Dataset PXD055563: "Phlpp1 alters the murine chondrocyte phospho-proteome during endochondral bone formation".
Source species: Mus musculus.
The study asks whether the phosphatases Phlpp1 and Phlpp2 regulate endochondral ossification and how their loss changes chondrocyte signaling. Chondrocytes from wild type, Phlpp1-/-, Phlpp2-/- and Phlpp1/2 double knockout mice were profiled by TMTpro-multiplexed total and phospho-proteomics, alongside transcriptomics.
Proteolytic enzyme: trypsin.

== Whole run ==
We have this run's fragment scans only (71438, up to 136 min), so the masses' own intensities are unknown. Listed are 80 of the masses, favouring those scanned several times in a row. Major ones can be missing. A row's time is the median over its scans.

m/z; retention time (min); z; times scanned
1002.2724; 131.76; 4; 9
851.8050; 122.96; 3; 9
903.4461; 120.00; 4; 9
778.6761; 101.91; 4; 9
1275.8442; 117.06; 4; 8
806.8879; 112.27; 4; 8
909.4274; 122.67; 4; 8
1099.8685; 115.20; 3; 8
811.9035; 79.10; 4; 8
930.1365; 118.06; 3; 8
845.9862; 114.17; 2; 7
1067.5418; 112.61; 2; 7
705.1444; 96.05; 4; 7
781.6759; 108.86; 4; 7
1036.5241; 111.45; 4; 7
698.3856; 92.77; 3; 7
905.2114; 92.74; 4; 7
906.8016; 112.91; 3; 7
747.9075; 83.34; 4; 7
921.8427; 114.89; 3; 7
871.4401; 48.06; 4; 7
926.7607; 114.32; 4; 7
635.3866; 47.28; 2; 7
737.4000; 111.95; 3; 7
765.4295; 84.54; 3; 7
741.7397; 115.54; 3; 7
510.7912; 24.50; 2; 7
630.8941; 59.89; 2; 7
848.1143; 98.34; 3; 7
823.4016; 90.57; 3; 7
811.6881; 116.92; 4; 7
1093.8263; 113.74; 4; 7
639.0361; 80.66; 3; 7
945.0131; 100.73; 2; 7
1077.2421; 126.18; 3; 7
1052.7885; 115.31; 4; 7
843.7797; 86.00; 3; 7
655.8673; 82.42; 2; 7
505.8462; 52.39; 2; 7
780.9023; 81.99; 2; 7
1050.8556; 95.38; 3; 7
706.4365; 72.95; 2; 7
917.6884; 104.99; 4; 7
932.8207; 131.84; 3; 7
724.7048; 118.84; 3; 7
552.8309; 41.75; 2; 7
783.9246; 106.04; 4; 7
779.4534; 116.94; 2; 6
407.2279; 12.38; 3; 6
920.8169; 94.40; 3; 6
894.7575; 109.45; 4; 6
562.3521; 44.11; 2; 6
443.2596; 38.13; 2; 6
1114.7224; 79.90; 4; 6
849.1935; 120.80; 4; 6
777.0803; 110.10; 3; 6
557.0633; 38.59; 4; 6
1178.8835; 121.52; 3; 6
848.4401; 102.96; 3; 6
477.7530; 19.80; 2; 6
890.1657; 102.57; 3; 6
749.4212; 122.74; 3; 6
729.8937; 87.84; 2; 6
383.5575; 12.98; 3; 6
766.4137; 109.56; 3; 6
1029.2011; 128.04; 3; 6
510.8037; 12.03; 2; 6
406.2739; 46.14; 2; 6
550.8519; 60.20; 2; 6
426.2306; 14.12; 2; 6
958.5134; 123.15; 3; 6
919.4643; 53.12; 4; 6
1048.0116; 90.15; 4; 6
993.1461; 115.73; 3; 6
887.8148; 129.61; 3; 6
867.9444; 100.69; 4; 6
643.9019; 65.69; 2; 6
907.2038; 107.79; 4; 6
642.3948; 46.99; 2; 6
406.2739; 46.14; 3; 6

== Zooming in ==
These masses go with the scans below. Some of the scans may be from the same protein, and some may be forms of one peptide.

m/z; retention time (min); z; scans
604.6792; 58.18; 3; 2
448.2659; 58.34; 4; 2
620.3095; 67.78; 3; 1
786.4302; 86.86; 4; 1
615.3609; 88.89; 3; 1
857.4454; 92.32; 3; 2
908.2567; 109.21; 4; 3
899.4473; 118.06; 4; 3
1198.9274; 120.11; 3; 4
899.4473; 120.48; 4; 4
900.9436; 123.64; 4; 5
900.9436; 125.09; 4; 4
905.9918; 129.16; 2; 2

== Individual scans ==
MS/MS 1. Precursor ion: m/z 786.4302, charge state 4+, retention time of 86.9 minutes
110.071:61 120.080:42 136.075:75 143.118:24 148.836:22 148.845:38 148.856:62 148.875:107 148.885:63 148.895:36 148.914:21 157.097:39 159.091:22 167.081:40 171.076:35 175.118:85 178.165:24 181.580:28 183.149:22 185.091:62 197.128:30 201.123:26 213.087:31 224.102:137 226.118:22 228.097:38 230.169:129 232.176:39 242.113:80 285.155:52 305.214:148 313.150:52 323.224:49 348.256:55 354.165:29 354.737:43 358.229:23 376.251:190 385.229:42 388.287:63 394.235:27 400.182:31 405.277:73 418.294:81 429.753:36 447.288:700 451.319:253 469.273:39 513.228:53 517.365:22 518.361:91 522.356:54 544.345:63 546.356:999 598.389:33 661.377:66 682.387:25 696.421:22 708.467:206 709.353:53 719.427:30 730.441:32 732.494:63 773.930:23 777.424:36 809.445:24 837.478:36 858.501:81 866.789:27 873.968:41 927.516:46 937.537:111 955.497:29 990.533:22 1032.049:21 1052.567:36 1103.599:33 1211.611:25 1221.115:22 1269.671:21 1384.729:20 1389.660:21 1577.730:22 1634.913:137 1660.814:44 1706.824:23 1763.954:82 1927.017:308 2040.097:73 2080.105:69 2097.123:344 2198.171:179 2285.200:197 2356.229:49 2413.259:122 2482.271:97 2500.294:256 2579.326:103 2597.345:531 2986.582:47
Explained peaks:
* 136.075 = imm(Y)
* 157.097 = int PS-CO
* 167.081 = int PS-H2O
* 175.118 = y1
* 185.091 = int PS
* 197.128 = int VP
* 224.102 = int PSG-H2O
* 242.113 = int PSG
* 305.214 = whole tag
* 313.150 = int PSGA
* 348.256 = a1
* 354.737 = y3++
* 376.251 = b1
* 400.182 = int PSGAS
* 447.288 = b2
* 469.273 = y5++
* 518.361 = a3
* 546.356 = b3
* 661.377 = y8++
* 708.467 = y3
* 730.441 = b5
* 773.930 = y10-NH3++
* 809.445 = y11-NH3++
* 858.501 = b7
* 873.968 = y12-NH3++
* 927.516 = b8-H2O
* 937.537 = y5
* 955.497 = y13-NH3++
* 1052.567 = y6
* 1103.599 = b10
* 1634.913 = y11
* 1763.954 = y12
* 1927.017 = y13
* 2040.097 = y14
* 2080.105 = y15-NH3
* 2097.123 = y15
* 2198.171 = y16
* 2285.200 = y17
* 2356.229 = y18
* 2413.259 = y19
* 2482.271 = y20-H2O
* 2500.294 = y20
* 2579.326 = y21-H2O
* 2597.345 = y21
Plausible peptides:
1) [+304.2071]-AAVPSGASTGIYEALELRDNDK[+304.2071]TR, firm
Protein: Alpha-enolase (Eno1, P17182)

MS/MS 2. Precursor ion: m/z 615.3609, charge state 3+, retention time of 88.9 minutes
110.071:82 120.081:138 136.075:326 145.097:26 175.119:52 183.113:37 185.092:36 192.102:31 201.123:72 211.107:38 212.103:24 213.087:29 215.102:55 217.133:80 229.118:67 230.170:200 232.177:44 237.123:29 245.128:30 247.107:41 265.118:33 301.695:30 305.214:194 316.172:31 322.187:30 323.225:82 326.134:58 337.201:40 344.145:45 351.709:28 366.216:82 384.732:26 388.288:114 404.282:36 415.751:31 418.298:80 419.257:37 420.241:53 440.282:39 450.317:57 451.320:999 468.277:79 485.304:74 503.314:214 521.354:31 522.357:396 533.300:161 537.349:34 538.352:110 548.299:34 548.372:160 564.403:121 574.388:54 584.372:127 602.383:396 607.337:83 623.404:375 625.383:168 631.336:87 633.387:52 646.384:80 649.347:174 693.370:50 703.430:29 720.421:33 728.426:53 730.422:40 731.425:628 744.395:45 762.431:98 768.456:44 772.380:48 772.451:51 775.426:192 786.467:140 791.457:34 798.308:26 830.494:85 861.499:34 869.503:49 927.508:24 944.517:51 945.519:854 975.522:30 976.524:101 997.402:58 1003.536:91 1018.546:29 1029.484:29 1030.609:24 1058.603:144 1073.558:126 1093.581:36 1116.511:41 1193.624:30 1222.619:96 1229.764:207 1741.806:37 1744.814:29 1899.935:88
Explained peaks:
* 136.075 = imm(Y)
* 183.113 = int TV-H2O
* 201.123 = int TV
* 211.107 = int VE-H2O
* 215.102 = int VD
* 229.118 = int VE
* 237.123 = int YT-CO
* 247.107 = int YT-H2O
* 265.118 = int YT
* 305.214 = whole tag
* 326.134 = int EVD-H2O
* 344.145 = int EVD
* 384.732 = y4-H2O++
* 451.320 = y1
* 485.304 = b2-H2O
* 503.314 = b2
* 522.357 = y2
* 574.388 = a3
* 584.372 = b3-H2O
* 602.383 = b3
* 623.404 = y3
* 703.430 = a4
* 731.425 = b4
* 768.456 = y4-H2O
* 786.467 = y4
* 830.494 = b5
* 927.508 = b6-H2O
* 945.519 = b6
* 1030.609 = a7
* 1058.603 = b7
Plausible peptides:
1) [+304.2071]-PTVEVDLYTAK[+304.2071], firm
Protein: Alpha-enolase (Eno1, P17182) (or a close relative)

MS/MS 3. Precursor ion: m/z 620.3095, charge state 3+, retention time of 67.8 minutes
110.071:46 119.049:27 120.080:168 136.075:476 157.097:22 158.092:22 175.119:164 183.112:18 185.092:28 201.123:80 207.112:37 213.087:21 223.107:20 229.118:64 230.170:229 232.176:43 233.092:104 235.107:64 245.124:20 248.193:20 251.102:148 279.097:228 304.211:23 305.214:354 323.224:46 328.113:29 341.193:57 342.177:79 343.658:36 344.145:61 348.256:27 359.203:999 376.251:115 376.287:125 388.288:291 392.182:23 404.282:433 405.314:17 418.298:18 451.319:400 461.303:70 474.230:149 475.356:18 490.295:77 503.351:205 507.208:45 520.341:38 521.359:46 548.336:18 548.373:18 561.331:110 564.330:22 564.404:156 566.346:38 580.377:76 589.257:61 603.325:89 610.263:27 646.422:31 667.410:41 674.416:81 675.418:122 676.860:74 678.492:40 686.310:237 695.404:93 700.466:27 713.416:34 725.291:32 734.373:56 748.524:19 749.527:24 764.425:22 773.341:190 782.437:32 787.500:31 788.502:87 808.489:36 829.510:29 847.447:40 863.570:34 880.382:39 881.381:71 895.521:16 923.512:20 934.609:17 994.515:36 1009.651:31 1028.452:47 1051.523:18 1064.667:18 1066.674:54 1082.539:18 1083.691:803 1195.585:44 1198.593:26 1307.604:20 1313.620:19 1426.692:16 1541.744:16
Explained peaks:
* 120.080 = imm(F)
* 136.075 = imm(Y)
* 158.092 = y1-NH3
* 175.119 = y1
* 245.124 = y2-NH3
* 251.102 = a2
* 279.097 = b2
* 305.214 = whole tag
* 328.113 = int PDD
* 341.193 = y3-H2O
* 342.177 = y3-NH3
* 343.658 = y6++
* 344.145 = int DLD
* 359.203 = y3
* 392.182 = b3
* 474.230 = y4
* 507.208 = b4
* 589.257 = y5
* 603.325 = y8++
* 667.410 = int FK[+304.2071]S
* 676.860 = y9++
* 686.310 = y6
* 695.404 = int DFK[+304.2071]
* 734.373 = y10++
* 773.341 = y7
* 782.437 = int DFK[+304.2071]S
* 808.489 = int LDFK[+304.2071]
Plausible peptides:
1) YDLDFK[+304.2071]SPDDPSR, firm
Protein: Alpha-enolase (Eno1, P17182)

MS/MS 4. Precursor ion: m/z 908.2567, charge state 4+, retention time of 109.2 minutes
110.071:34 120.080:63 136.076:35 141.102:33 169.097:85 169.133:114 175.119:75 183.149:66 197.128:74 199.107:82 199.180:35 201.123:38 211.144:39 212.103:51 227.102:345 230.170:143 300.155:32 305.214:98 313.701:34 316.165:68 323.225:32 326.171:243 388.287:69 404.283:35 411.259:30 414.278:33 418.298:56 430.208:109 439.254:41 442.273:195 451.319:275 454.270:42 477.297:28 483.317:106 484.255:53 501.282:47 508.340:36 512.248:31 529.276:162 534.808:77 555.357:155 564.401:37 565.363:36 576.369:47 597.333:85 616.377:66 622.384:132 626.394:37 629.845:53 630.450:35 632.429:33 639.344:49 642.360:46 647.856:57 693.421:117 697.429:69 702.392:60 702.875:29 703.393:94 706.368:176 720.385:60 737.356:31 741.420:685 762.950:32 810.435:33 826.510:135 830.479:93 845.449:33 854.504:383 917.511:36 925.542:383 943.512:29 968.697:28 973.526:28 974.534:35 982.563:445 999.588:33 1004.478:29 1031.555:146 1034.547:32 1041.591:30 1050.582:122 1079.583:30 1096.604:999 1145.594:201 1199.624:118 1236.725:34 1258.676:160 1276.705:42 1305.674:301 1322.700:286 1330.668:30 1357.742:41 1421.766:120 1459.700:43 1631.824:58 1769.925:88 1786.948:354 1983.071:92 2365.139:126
Explained peaks:
* 110.071 = imm(H)
* 120.080 = imm(F)
* 141.102 = int PA-CO
* 169.097 = int PA
* 169.133 = int PV-CO
* 183.149 = int LP-CO
* 197.128 = int PV
* 199.107 = int PE-CO
* 211.144 = int LP
* 212.103 = int NP
* 227.102 = int PE
* 300.155 = int IAD
* 305.214 = whole tag
* 313.701 = b3++
* 316.165 = int PAF
* 326.171 = int PEV
* 414.278 = a1
* 430.208 = int PAFN
* 439.254 = int PEVI
* 442.273 = b1
* 451.319 = y1
* 454.270 = b6-H2O++
* 529.276 = int PAFNV
* 555.357 = b2
* 565.363 = y2
* 597.333 = b9++
* 622.384 = y3
* 626.394 = b3
* 629.845 = y10++
* 642.360 = int PAFNVI
* 693.421 = y4
* 702.875 = b11-NH3++
* 741.420 = b4
* 826.510 = a5
* 830.479 = y5
* 845.449 = y14++
* 854.504 = b5
* 917.511 = y6
* 925.542 = b6
* 943.512 = y16++
* 974.534 = y7
* 982.563 = b7
* 1031.555 = y8
* 1079.583 = b8-NH3
* 1096.604 = b8
* 1145.594 = y9
* 1258.676 = y10
* 1305.674 = b10-NH3
* 1322.700 = b10
* 1357.742 = y11
* 1421.766 = b11
* 1769.925 = y15-NH3
* 1786.948 = y15
* 1983.071 = y17
Plausible peptides:
1) [+304.2071]-HIADLAGNPEVILPVPAFNVINGGSHAGNK[+304.2071], firm
Protein: Alpha-enolase (Eno1, P17182)

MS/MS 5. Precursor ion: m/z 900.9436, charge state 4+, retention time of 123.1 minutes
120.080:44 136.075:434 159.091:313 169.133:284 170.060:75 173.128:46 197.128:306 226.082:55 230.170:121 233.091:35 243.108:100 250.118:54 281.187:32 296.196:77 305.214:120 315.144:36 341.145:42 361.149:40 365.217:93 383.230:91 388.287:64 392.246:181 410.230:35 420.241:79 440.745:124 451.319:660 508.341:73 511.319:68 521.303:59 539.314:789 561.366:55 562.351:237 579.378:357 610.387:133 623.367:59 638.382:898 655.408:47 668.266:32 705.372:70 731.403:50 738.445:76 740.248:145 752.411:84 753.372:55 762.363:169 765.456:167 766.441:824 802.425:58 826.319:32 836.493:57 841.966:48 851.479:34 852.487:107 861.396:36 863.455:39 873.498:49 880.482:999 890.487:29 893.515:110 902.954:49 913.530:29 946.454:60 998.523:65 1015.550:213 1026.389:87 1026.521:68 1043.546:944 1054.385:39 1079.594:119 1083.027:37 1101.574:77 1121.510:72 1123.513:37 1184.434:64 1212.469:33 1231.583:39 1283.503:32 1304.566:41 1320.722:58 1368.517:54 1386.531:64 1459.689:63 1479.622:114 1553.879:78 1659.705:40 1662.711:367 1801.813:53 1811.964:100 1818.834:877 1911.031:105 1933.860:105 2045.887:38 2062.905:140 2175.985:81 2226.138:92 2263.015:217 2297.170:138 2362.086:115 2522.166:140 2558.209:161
Explained peaks:
* 120.080 = imm(F)
* 136.075 = imm(Y)
* 159.091 = imm(W)
* 169.133 = int PV-CO
* 197.128 = int PV
* 243.108 = int QN
* 296.196 = int PVV
* 305.214 = whole tag
* 315.144 = int WQ
* 383.230 = y3++
* 392.246 = b1
* 451.319 = y1
* 511.319 = a2
* 521.303 = b2-H2O
* 539.314 = b2
* 561.366 = y2-H2O
* 562.351 = y2-NH3
* 579.378 = y2
* 610.387 = a3
* 638.382 = b3
* 738.445 = a4
* 740.248 = int PFDQD[+21.9819]D
* 765.456 = y3
* 766.441 = b4
* 836.493 = y4
* 852.487 = a5
* 861.396 = y11++
* 863.455 = b5-NH3
* 880.482 = b5
* 893.515 = y5
* 1015.550 = a6
* 1026.521 = b6-NH3
* 1043.546 = b6
* 1079.594 = y6
* 1320.722 = b9-H2O
* 1459.689 = y9
* 1801.813 = y12-NH3
* 1818.834 = y12
* 1933.860 = y13
* 2045.887 = y14-NH3
* 2062.905 = y14
* 2175.985 = y15
* 2263.015 = y16
* 2362.086 = y17
* 2522.166 = b19
* 2558.209 = y19
Plausible peptides:
1) [+304.2071]-SFVQNYPVVSIEDPFDQDDWGAWQK[+304.2071] + a sodium ion in place of a proton (+21.982 Da) (site open), good
Protein: Alpha-enolase (Eno1, P17182)

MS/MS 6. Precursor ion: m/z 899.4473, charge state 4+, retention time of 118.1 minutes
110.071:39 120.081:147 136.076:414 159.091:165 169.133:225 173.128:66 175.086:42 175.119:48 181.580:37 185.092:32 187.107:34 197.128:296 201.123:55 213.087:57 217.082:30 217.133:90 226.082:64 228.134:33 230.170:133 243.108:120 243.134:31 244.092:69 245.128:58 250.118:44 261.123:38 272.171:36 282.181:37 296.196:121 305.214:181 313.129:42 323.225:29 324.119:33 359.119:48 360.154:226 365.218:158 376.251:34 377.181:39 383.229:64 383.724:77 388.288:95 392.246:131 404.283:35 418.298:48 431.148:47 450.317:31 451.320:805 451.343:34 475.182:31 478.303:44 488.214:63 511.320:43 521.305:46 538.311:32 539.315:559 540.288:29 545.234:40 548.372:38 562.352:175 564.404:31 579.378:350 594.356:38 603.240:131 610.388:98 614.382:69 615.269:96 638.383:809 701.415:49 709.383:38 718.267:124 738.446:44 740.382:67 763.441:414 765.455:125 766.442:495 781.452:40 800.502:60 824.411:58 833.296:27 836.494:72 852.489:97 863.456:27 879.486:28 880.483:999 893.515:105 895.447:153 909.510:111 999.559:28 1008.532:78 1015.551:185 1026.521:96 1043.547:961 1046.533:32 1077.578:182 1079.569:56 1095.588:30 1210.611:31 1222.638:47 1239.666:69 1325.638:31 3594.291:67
Compared with scan 5, this peptide measures about 5.99 Da lighter. Recurring here: scan 5's b5, b6, y1, y2, y3, y3++, y4 and y5.
Explained peaks:
* 120.081 = imm(F)
* 136.076 = imm(Y)
* 159.091 = imm(W)
* 169.133 = int PV-CO
* 173.128 = int SI-CO
* 185.092 = int DP-CO
* 187.107 = int VS
* 197.128 = int PV
* 201.123 = int SI
* 213.087 = int DP
* 217.133 = int PF-CO
* 228.134 = int VQ
* 243.108 = int QN
* 243.134 = int IE
* 244.092 = int DQ
* 245.128 = int PF
* 261.123 = int YP
* 296.196 = int PVV
* 305.214 = whole tag
* 359.119 = int DQD
* 360.154 = int DPF
* 383.229 = y3++
* 392.246 = b1
* 451.320 = y1
* 475.182 = int DPFD
* 488.214 = int PFDQ
* 511.320 = a2
* 521.305 = b2-H2O
* 539.315 = b2
* 562.352 = y2-NH3
* 579.378 = y2
* 603.240 = int PFDQD
* 610.388 = a3
* 638.383 = b3
* 718.267 = int PFDQDD
* 738.446 = a4
* 765.455 = y3
* 766.442 = b4
* 836.494 = y4
* 852.489 = a5
* 863.456 = b5-NH3
* 880.483 = b5
* 893.515 = y5
* 1015.551 = a6
* 1026.521 = b6-NH3
* 1043.547 = b6
* 1095.588 = y6
* 1210.611 = y7
* 1222.638 = b8-NH3
* 1239.666 = b8
* 1325.638 = y8
Plausible peptides:
1) [+304.2071]-SFVQNYPVVSIEDPFDQDDW[+15.9949]GAWQK[+304.2071], fair
Protein: Alpha-enolase (Eno1, P17182), if the peptide is right

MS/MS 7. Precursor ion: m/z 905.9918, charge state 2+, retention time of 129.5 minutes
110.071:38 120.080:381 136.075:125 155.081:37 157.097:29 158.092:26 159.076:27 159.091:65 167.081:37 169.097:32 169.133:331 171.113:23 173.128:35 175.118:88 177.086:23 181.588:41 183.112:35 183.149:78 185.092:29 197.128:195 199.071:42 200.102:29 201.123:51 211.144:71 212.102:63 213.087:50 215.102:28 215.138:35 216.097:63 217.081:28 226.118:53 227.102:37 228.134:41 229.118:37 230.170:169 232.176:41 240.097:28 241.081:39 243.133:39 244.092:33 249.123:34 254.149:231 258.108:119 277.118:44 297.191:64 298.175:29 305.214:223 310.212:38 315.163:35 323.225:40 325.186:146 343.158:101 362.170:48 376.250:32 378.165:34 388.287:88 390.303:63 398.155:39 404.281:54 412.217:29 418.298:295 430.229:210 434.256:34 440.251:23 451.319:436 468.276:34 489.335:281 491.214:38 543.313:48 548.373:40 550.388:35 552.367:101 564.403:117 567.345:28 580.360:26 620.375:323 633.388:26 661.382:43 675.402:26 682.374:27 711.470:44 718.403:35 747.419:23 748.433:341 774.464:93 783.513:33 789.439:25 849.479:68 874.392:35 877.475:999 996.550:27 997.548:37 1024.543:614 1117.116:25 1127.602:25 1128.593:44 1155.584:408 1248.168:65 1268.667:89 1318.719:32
Explained peaks:
* 120.080 = imm(F)
* 157.097 = int VG
* 159.076 = y2-H2O
* 169.133 = int PV-CO
* 177.086 = y2
* 183.149 = int LP-CO
* 197.128 = int PV
* 211.144 = int LP
* 216.097 = y3-H2O
* 228.134 = int VGA
* 240.097 = int QE-H2O
* 249.123 = int EF-CO
* 254.149 = int PVG
* 258.108 = int QE
* 277.118 = int EF
* 305.214 = whole tag
* 310.212 = int LPV
* 315.163 = y4-H2O
* 325.186 = int PVGA
* 390.303 = a1
* 412.217 = y5-H2O
* 418.298 = b1
* 430.229 = y5
* 489.335 = b2
* 543.313 = y6
* 620.375 = b3
* 748.433 = b4
* 849.479 = a5
* 877.475 = b5
* 996.550 = a6
* 1024.543 = b6
* 1155.584 = b7
* 1268.667 = b8
Plausible peptides:
1) [+304.2071]-LAMQEFMILPVGAS, firm
Protein: Alpha-enolase (Eno1, P17182) (or a close relative)

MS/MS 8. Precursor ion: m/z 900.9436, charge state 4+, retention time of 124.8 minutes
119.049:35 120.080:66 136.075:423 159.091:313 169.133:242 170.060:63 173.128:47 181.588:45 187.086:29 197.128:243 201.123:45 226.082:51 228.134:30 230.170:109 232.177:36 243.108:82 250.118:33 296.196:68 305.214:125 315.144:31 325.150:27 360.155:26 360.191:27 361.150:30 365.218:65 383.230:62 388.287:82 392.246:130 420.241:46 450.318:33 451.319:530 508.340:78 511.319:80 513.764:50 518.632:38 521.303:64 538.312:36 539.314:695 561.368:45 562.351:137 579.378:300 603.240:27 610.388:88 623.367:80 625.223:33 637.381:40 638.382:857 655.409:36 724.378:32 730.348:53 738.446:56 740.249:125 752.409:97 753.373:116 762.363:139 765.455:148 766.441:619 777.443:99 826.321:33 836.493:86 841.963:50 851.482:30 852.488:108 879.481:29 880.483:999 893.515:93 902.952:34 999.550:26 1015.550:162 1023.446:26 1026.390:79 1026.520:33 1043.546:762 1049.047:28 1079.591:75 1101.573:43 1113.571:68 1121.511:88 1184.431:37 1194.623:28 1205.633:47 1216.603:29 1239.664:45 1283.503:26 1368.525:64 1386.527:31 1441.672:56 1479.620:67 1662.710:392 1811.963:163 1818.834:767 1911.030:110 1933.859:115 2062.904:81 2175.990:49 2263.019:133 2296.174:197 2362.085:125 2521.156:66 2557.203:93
Same precursor as scan 5, but 2 min later. A modification may sit on another residue here, which would move the fragments between the two sites. The peaks in common include that scan's y5, y6, y12, y13, y14, y15, y16 and y17.
Explained peaks:
* 120.080 = imm(F)
* 136.075 = imm(Y)
* 159.091 = imm(W)
* 169.133 = int PV-CO
* 173.128 = int SI-CO
* 197.128 = int PV
* 201.123 = int SI
* 228.134 = int VQ
* 243.108 = int QN
* 296.196 = int PVV
* 305.214 = whole tag
* 315.144 = int WQ
* 360.155 = int DPF
* 360.191 = int YPV
* 383.230 = y3++
* 392.246 = b1
* 451.319 = y1
* 511.319 = a2
* 521.303 = b2-H2O
* 539.314 = b2
* 561.368 = y2-H2O
* 562.351 = y2-NH3
* 579.378 = y2
* 610.388 = a3
* 625.223 = int PFD[+21.9819]QD
* 638.382 = b3
* 738.446 = a4
* 740.249 = int PFD[+21.9819]QDD
* 765.455 = y3
* 766.441 = b4
* 836.493 = y4
* 852.488 = a5
* 880.483 = b5
* 893.515 = y5
* 1015.550 = a6
* 1023.446 = y14-NH3++
* 1026.520 = b6-NH3
* 1043.546 = b6
* 1079.591 = y6
* 1194.623 = y7
* 1239.664 = b8
* 1818.834 = y12
* 1933.859 = y13
* 2062.904 = y14
* 2175.990 = y15
* 2263.019 = y16
* 2362.085 = y17
Plausible peptides:
1) [+304.2071]-SFVQNYPVVSIEDPFDQDDWGAWQK[+304.2071] with a sodium ion in place of a proton (+21.982 Da); the site is not settled, good
Protein: Alpha-enolase (Eno1, P17182)

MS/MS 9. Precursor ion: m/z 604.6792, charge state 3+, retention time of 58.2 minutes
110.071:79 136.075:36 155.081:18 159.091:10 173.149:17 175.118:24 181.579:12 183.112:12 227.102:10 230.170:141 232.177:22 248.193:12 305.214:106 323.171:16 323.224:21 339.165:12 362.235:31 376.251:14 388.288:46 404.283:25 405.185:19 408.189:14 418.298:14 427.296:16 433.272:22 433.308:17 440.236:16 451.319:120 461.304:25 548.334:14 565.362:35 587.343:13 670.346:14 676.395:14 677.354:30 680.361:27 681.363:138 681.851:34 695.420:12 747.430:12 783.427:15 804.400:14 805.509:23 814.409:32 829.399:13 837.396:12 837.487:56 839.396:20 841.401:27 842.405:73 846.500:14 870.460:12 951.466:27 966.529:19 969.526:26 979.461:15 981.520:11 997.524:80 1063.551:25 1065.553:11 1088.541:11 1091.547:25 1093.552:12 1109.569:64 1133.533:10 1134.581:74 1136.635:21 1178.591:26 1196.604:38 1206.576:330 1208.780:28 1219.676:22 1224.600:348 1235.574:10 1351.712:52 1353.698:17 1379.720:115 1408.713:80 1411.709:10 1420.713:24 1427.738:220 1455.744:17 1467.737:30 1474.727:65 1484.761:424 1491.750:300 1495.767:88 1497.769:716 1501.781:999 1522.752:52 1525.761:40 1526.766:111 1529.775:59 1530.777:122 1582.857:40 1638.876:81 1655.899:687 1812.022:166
Explained peaks:
* 110.071 = imm(H)
* 305.214 = whole tag
* 362.235 = b1
* 433.308 = a2
* 451.319 = y1
* 461.304 = b2
* 548.334 = b3
* 565.362 = y2
* 676.395 = b4
* 681.363 = b10++
* 747.430 = b5
* 846.500 = b6
* 966.529 = y5
* 969.526 = a7
* 997.524 = b7
* 1134.581 = b8
* 1136.635 = y7
* 1812.022 = parent
Plausible peptides:
1) [+304.2071]-GVSQAVEHINK[+304.2071], carrying a sodium ion in place of a proton (+21.982 Da) at an undetermined site, tentative
Protein: Alpha-enolase (Eno1, P17182), if the peptide is right

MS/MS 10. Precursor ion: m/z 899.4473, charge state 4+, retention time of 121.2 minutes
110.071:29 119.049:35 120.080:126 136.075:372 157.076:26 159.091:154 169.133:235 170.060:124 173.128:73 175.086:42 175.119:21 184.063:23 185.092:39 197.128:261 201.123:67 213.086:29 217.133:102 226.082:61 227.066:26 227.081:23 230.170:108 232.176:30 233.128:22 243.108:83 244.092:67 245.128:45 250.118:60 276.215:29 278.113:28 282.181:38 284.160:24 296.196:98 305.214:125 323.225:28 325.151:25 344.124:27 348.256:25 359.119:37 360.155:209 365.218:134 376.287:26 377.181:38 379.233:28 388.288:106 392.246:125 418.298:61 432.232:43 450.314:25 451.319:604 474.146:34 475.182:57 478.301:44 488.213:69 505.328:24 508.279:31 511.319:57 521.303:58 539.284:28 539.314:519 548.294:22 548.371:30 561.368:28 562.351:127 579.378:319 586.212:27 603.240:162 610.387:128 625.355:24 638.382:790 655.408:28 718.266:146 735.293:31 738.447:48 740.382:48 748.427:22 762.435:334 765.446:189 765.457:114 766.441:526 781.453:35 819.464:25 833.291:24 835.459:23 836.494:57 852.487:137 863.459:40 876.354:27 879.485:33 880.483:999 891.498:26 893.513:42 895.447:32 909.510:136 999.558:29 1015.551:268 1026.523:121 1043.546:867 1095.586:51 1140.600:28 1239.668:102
Against scan 5, this peptide measures about 5.99 Da lighter. Recurring here: scan 5's b1, b2, b3, b4, b5, b6, y1 and y2.
Explained peaks:
* 120.080 = imm(F)
* 136.075 = imm(Y)
* 159.091 = imm(W)
* 169.133 = int PV-CO
* 173.128 = int SI-CO
* 185.092 = int DP-CO
* 197.128 = int PV
* 201.123 = int SI
* 213.086 = int DP
* 217.133 = int PF-CO
* 243.108 = int QN
* 244.092 = int DQ
* 245.128 = int PF
* 250.118 = int NY-CO
* 278.113 = int NY
* 296.196 = int PVV
* 305.214 = whole tag
* 359.119 = int DQD
* 360.155 = int DPF
* 392.246 = b1
* 451.319 = y1
* 474.146 = int DQDD
* 475.182 = int DPFD
* 488.213 = int PFDQ
* 511.319 = a2
* 521.303 = b2-H2O
* 539.314 = b2
* 548.294 = y6++
* 561.368 = y2-H2O
* 562.351 = y2-NH3
* 579.378 = y2
* 603.240 = int PFDQD
* 610.387 = a3
* 625.355 = int PVVSIE
* 638.382 = b3
* 718.266 = int PFDQDD
* 738.447 = a4
* 748.427 = b4-H2O
* 766.441 = b4
* 781.453 = y3
* 835.459 = y4-NH3
* 852.487 = y4
* 863.459 = b5-NH3
* 880.483 = b5
* 909.510 = y5
* 1015.551 = a6
* 1026.523 = b6-NH3
* 1043.546 = b6
* 1095.586 = y6
* 1140.600 = b7
* 1239.668 = b8
Plausible peptides:
1) [+304.2071]-SFVQNYPVVSIEDPFDQDDWGAW[+15.9949]QK[+304.2071], tentative
2) [+304.2071]-SFVQNYPVVSIEDPFDQDDW[+15.9949]GAWQK[+304.2071], speculative
Protein: Alpha-enolase (Eno1, P17182), if the peptide is right

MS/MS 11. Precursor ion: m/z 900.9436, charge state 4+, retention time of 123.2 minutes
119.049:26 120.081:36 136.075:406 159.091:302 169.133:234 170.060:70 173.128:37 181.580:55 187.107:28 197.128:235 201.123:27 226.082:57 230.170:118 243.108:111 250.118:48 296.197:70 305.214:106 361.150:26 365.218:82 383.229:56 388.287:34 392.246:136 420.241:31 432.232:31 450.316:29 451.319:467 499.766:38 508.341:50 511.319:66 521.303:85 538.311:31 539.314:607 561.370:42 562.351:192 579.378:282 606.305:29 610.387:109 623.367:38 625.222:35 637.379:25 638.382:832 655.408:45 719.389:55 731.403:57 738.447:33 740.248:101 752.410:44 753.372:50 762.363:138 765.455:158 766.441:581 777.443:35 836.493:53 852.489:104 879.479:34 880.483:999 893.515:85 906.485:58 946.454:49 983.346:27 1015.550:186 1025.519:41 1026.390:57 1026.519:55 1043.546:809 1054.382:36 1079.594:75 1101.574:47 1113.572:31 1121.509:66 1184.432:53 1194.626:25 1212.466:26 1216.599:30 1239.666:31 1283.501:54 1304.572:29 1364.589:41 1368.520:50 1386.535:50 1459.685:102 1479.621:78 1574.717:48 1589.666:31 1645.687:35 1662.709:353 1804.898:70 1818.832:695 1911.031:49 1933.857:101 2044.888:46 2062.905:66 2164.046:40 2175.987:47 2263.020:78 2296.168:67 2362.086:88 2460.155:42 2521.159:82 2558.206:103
Same precursor as scan 5 and at about the same time. A modification may sit on another residue here, which would move the fragments between the two sites. Recurring here: that scan's y9, y12, y13, y14, y15, y16, y17 and y19.
Explained peaks:
* 120.081 = imm(F)
* 136.075 = imm(Y)
* 159.091 = imm(W)
* 169.133 = int PV-CO
* 173.128 = int SI-CO
* 187.107 = int VS
* 197.128 = int PV
* 201.123 = int SI
* 243.108 = int QN
* 296.197 = int PVV
* 305.214 = whole tag
* 383.229 = y3++
* 392.246 = b1
* 451.319 = y1
* 511.319 = a2
* 521.303 = b2-H2O
* 539.314 = b2
* 561.370 = y2-H2O
* 562.351 = y2-NH3
* 579.378 = y2
* 610.387 = a3
* 638.382 = b3
* 738.447 = a4
* 740.248 = int PFDQDD[+21.9819]
* 765.455 = y3
* 766.441 = b4
* 836.493 = y4
* 852.489 = a5
* 880.483 = b5
* 893.515 = y5
* 1015.550 = a6
* 1026.519 = b6-NH3
* 1043.546 = b6
* 1079.594 = y6
* 1216.599 = y7
* 1239.666 = b8
* 1459.685 = y9
* 1574.717 = y10
* 1818.832 = y12
* 1933.857 = y13
* 2044.888 = y14-H2O
* 2062.905 = y14
* 2175.987 = y15
* 2263.020 = y16
* 2362.086 = y17
* 2558.206 = y19
Plausible peptides:
1) [+304.2071]-SFVQNYPVVSIEDPFDQDDWGAWQK[+304.2071] and a sodium ion in place of a proton (+21.982 Da), position not fixed by the fragments, good
Protein: Alpha-enolase (Eno1, P17182)

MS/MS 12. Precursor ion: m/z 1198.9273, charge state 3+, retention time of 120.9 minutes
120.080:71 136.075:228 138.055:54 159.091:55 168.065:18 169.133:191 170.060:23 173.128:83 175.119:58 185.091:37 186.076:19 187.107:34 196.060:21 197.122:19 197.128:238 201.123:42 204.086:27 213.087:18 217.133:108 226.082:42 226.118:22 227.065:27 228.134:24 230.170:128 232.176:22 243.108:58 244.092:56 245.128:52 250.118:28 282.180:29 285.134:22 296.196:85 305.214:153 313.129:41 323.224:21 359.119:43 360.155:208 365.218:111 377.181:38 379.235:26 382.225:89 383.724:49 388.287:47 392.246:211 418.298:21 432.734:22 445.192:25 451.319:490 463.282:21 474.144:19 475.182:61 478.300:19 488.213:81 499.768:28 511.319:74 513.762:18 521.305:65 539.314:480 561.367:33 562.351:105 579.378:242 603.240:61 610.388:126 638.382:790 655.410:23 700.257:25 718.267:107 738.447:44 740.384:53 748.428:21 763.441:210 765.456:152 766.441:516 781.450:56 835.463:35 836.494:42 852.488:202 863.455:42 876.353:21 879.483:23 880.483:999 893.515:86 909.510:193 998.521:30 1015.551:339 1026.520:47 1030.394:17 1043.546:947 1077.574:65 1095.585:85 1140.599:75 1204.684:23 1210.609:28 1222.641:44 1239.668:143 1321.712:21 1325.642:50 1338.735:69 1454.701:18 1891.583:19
Relative to scan 5, the neutral mass is about 5.99 Da lighter. Shared peaks include that scan's b1, b2, b3, b4, b5, b6, y1 and y2.
Explained peaks:
* 120.080 = imm(F)
* 136.075 = imm(Y)
* 159.091 = imm(W)
* 169.133 = int PV-CO
* 173.128 = int SI-CO
* 185.091 = int DP-CO
* 187.107 = int VS
* 197.128 = int PV
* 201.123 = int SI
* 213.087 = int DP
* 217.133 = int PF-CO
* 228.134 = int VQ
* 243.108 = int QN
* 244.092 = int DQ
* 245.128 = int PF
* 296.196 = int PVV
* 305.214 = whole tag
* 359.119 = int DQD
* 360.155 = int DPF
* 392.246 = b1
* 445.192 = int SIED
* 451.319 = y1
* 474.144 = int DQDD
* 475.182 = int DPFD
* 488.213 = int PFDQ
* 511.319 = a2
* 521.305 = b2-H2O
* 539.314 = b2
* 561.367 = y2-H2O
* 562.351 = y2-NH3
* 579.378 = y2
* 603.240 = int PFDQD
* 610.388 = a3
* 638.382 = b3
* 718.267 = int PFDQDD
* 738.447 = a4
* 748.428 = b4-H2O
* 763.441 = y3-H2O
* 766.441 = b4
* 781.450 = y3
* 835.463 = y4-NH3
* 852.488 = y4
* 863.455 = b5-NH3
* 880.483 = b5
* 909.510 = y5
* 1015.551 = a6
* 1026.520 = b6-NH3
* 1043.546 = b6
* 1095.585 = y6
* 1140.599 = b7
* 1210.609 = y7
* 1222.641 = b8-NH3
* 1239.668 = b8
* 1321.712 = b9-NH3
* 1325.642 = y8
* 1338.735 = b9
Plausible peptides:
1) [+304.2071]-SFVQNYPVVSIEDPFDQDDWGAW[+15.9949]QK[+304.2071], fair
2) [+304.2071]-SFVQNYPVVSIEDPFDQDDW[+15.9949]GAWQK[+304.2071], speculative
Protein: Alpha-enolase (Eno1, P17182), if the peptide is right

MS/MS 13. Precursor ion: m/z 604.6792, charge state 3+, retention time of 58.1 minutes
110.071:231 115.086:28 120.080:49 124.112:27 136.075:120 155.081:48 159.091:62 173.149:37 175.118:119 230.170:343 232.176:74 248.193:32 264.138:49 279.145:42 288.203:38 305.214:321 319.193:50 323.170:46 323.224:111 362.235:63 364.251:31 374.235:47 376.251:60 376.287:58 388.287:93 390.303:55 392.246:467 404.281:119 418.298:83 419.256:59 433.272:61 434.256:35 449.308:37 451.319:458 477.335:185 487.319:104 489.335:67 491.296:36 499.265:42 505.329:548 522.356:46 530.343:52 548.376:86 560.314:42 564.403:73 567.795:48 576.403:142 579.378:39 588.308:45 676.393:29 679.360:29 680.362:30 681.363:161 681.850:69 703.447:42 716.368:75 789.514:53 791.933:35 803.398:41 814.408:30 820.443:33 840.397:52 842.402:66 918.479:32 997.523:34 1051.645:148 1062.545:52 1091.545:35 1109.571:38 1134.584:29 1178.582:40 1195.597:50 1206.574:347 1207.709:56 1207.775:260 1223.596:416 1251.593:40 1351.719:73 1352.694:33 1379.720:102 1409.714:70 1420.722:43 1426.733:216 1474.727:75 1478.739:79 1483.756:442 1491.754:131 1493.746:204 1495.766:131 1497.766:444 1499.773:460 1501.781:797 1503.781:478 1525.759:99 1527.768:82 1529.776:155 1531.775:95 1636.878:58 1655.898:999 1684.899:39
Explained peaks: no assignments
Plausible peptides: no peptide assigned

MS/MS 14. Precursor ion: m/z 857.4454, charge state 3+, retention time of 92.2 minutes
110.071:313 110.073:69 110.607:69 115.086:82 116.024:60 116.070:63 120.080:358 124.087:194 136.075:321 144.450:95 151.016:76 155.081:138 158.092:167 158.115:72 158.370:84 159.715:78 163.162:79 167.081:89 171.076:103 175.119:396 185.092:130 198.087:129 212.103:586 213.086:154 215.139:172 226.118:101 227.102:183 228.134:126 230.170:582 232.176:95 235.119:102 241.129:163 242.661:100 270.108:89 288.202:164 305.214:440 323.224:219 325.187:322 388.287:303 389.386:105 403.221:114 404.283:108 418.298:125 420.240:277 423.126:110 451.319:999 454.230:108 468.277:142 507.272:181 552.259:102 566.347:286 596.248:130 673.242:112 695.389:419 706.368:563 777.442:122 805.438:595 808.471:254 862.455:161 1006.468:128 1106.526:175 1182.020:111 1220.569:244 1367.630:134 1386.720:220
Explained peaks:
* 120.080 = imm(F)
* 305.214 = whole tag
* 325.187 = int PNI
* 420.240 = b1
* 451.319 = y1
* 566.347 = y2
* 695.389 = y3
* 706.368 = b4
* 777.442 = a5
* 805.438 = b5
* 808.471 = y4
* 862.455 = b6
* 1106.526 = b8
* 1220.569 = b10
* 1367.630 = b11
Plausible peptides:
1) [+304.2071]-DATNVGDEGGFAPNILEN[+0.9840]K[+304.2071], firm
Protein: Alpha-enolase (Eno1, P17182)

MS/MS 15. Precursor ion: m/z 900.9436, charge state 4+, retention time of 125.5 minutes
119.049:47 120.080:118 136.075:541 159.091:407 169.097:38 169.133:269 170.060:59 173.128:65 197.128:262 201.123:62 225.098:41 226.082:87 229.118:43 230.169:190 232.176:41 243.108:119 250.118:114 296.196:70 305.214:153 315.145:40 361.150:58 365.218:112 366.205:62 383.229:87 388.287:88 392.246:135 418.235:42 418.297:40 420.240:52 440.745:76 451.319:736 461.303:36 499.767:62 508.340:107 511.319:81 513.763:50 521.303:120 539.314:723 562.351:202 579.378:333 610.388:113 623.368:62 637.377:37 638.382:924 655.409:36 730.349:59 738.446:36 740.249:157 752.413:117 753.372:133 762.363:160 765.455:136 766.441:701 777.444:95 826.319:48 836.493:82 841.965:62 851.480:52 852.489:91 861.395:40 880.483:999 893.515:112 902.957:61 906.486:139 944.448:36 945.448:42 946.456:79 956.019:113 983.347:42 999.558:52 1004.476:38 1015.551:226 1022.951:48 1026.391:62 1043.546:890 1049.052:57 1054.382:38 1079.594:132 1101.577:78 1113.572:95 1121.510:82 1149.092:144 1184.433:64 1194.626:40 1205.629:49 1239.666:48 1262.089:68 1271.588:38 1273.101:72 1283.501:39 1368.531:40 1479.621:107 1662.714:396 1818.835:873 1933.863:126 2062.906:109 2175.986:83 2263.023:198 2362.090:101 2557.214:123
Same precursor as scan 5, but 2 min later. Recurring here: that scan's y6, y11++, y12, y13, y14, y15, y16 and y17.
Explained peaks:
* 120.080 = imm(F)
* 136.075 = imm(Y)
* 159.091 = imm(W)
* 169.133 = int PV-CO
* 173.128 = int SI-CO
* 197.128 = int PV
* 201.123 = int SI
* 243.108 = int QN
* 296.196 = int PVV
* 305.214 = whole tag
* 315.145 = int WQ
* 383.229 = y3++
* 392.246 = b1
* 451.319 = y1
* 511.319 = a2
* 521.303 = b2-H2O
* 539.314 = b2
* 562.351 = y2-NH3
* 579.378 = y2
* 610.388 = a3
* 638.382 = b3
* 730.349 = y9++
* 738.446 = a4
* 740.249 = int PFDQD[+21.9819]D
* 765.455 = y3
* 766.441 = b4
* 836.493 = y4
* 852.489 = a5
* 861.395 = y11++
* 880.483 = b5
* 893.515 = y5
* 1015.551 = a6
* 1022.951 = y14-H2O++
* 1043.546 = b6
* 1079.594 = y6
* 1194.626 = y7
* 1239.666 = b8
* 1818.835 = y12
* 1933.863 = y13
* 2062.906 = y14
* 2175.986 = y15
* 2263.023 = y16
* 2362.090 = y17
Plausible peptides:
1) [+304.2071]-SFVQNYPVVSIEDPFDQDDWGAWQK[+304.2071] with a sodium ion in place of a proton (+21.982 Da) (unlocalised), good
Protein: Alpha-enolase (Eno1, P17182)

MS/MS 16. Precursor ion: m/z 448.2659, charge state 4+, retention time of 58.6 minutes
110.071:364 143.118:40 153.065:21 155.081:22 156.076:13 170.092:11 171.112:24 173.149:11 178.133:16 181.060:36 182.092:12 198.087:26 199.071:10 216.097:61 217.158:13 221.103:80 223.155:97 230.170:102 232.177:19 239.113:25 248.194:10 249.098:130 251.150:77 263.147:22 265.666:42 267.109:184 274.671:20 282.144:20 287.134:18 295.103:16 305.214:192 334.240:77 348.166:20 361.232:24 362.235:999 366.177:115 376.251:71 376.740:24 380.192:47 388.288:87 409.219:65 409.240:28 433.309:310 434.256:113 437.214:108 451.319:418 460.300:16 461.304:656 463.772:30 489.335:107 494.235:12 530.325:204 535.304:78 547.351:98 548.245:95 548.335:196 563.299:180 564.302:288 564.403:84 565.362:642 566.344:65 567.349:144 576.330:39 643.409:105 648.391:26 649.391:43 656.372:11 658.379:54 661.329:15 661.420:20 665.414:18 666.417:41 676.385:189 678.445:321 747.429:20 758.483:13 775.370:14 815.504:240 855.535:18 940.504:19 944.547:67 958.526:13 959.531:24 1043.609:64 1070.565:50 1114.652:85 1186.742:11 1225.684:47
Explained peaks:
* 110.071 = imm(H)
* 143.118 = int AV-CO
* 171.112 = int AV
* 198.087 = int SQ-H2O
* 216.097 = int SQ
* 223.155 = int HI-CO
* 239.113 = int EH-CO
* 249.098 = int EH-H2O
* 251.150 = int HI
* 267.109 = int EH
* 274.671 = y2-NH3++
* 287.134 = int SQA
* 305.214 = whole tag
* 334.240 = a1
* 348.166 = int VEH-H2O
* 362.235 = b1
* 366.177 = int VEH
* 380.192 = int EHI
* 433.309 = a2
* 437.214 = int AVEH
* 451.319 = y1
* 461.304 = b2
* 463.772 = y5-H2O++
* 494.235 = int EHIN
* 530.325 = b3-H2O
* 547.351 = y2-H2O
* 548.335 = b3
* 565.362 = y2
* 656.372 = y9-H2O++
* 658.379 = b4-H2O
* 661.420 = y3-NH3
* 678.445 = y3
* 747.429 = b5
* 815.504 = y4
* 944.547 = y5
* 1043.609 = y6
* 1114.652 = y7
* 1225.684 = b9
Plausible peptides:
1) [+304.2071]-GVSQAVEHINK[+304.2071], firm
Protein: Alpha-enolase (Eno1, P17182)

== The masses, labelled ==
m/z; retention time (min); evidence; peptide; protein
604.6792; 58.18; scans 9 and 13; [+304.2071]-GVSQAVEHINK[+304.2071] + a sodium ion in place of a proton (+21.982 Da) (site open) (only a guess); Eno1, if the peptide is right
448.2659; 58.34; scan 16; [+304.2071]-GVSQAVEHINK[+304.2071]; Eno1
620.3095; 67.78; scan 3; YDLDFK[+304.2071]SPDDPSR; Eno1
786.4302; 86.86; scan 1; [+304.2071]-AAVPSGASTGIYEALELRDNDK[+304.2071]TR; Eno1
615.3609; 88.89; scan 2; [+304.2071]-PTVEVDLYTAK[+304.2071]; Eno1 (or a close relative)
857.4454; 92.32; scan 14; [+304.2071]-DATNVGDEGGFAPNILEN[+0.9840]K[+304.2071]; Eno1
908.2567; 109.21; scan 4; [+304.2071]-HIADLAGNPEVILPVPAFNVINGGSHAGNK[+304.2071]; Eno1
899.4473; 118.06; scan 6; [+304.2071]-SFVQNYPVVSIEDPFDQDDW[+15.9949]GAWQK[+304.2071] (uncertain); Eno1, if the peptide is right
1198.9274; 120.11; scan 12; [+304.2071]-SFVQNYPVVSIEDPFDQDDWGAW[+15.9949]QK[+304.2071] (uncertain); Eno1, if the peptide is right
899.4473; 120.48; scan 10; [+304.2071]-SFVQNYPVVSIEDPFDQDDWGAW[+15.9949]QK[+304.2071] (uncertain); Eno1, if the peptide is right
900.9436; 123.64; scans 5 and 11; [+304.2071]-SFVQNYPVVSIEDPFDQDDWGAWQK[+304.2071] with a sodium ion in place of a proton (+21.982 Da) (unlocalised); Eno1
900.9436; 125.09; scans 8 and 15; [+304.2071]-SFVQNYPVVSIEDPFDQDDWGAWQK[+304.2071] with a sodium ion in place of a proton (+21.982 Da) (unlocalised); Eno1
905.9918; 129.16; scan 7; [+304.2071]-LAMQEFMILPVGAS; Eno1 (or a close relative)

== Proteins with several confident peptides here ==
- Scans 1, 2, 3, 4, 5, 7, 8, 11, 14, 15 and 16: 8 peptides of Alpha-enolase (Eno1, P17182). These scans cover residues 18-28, 33-56, 61-71, 133-176, 203-221, 257-269 and 282-306 of its 434 residues. 2 of the peptides could also come from a close relative. Scans 6, 9, 10 and 12 may belong here too.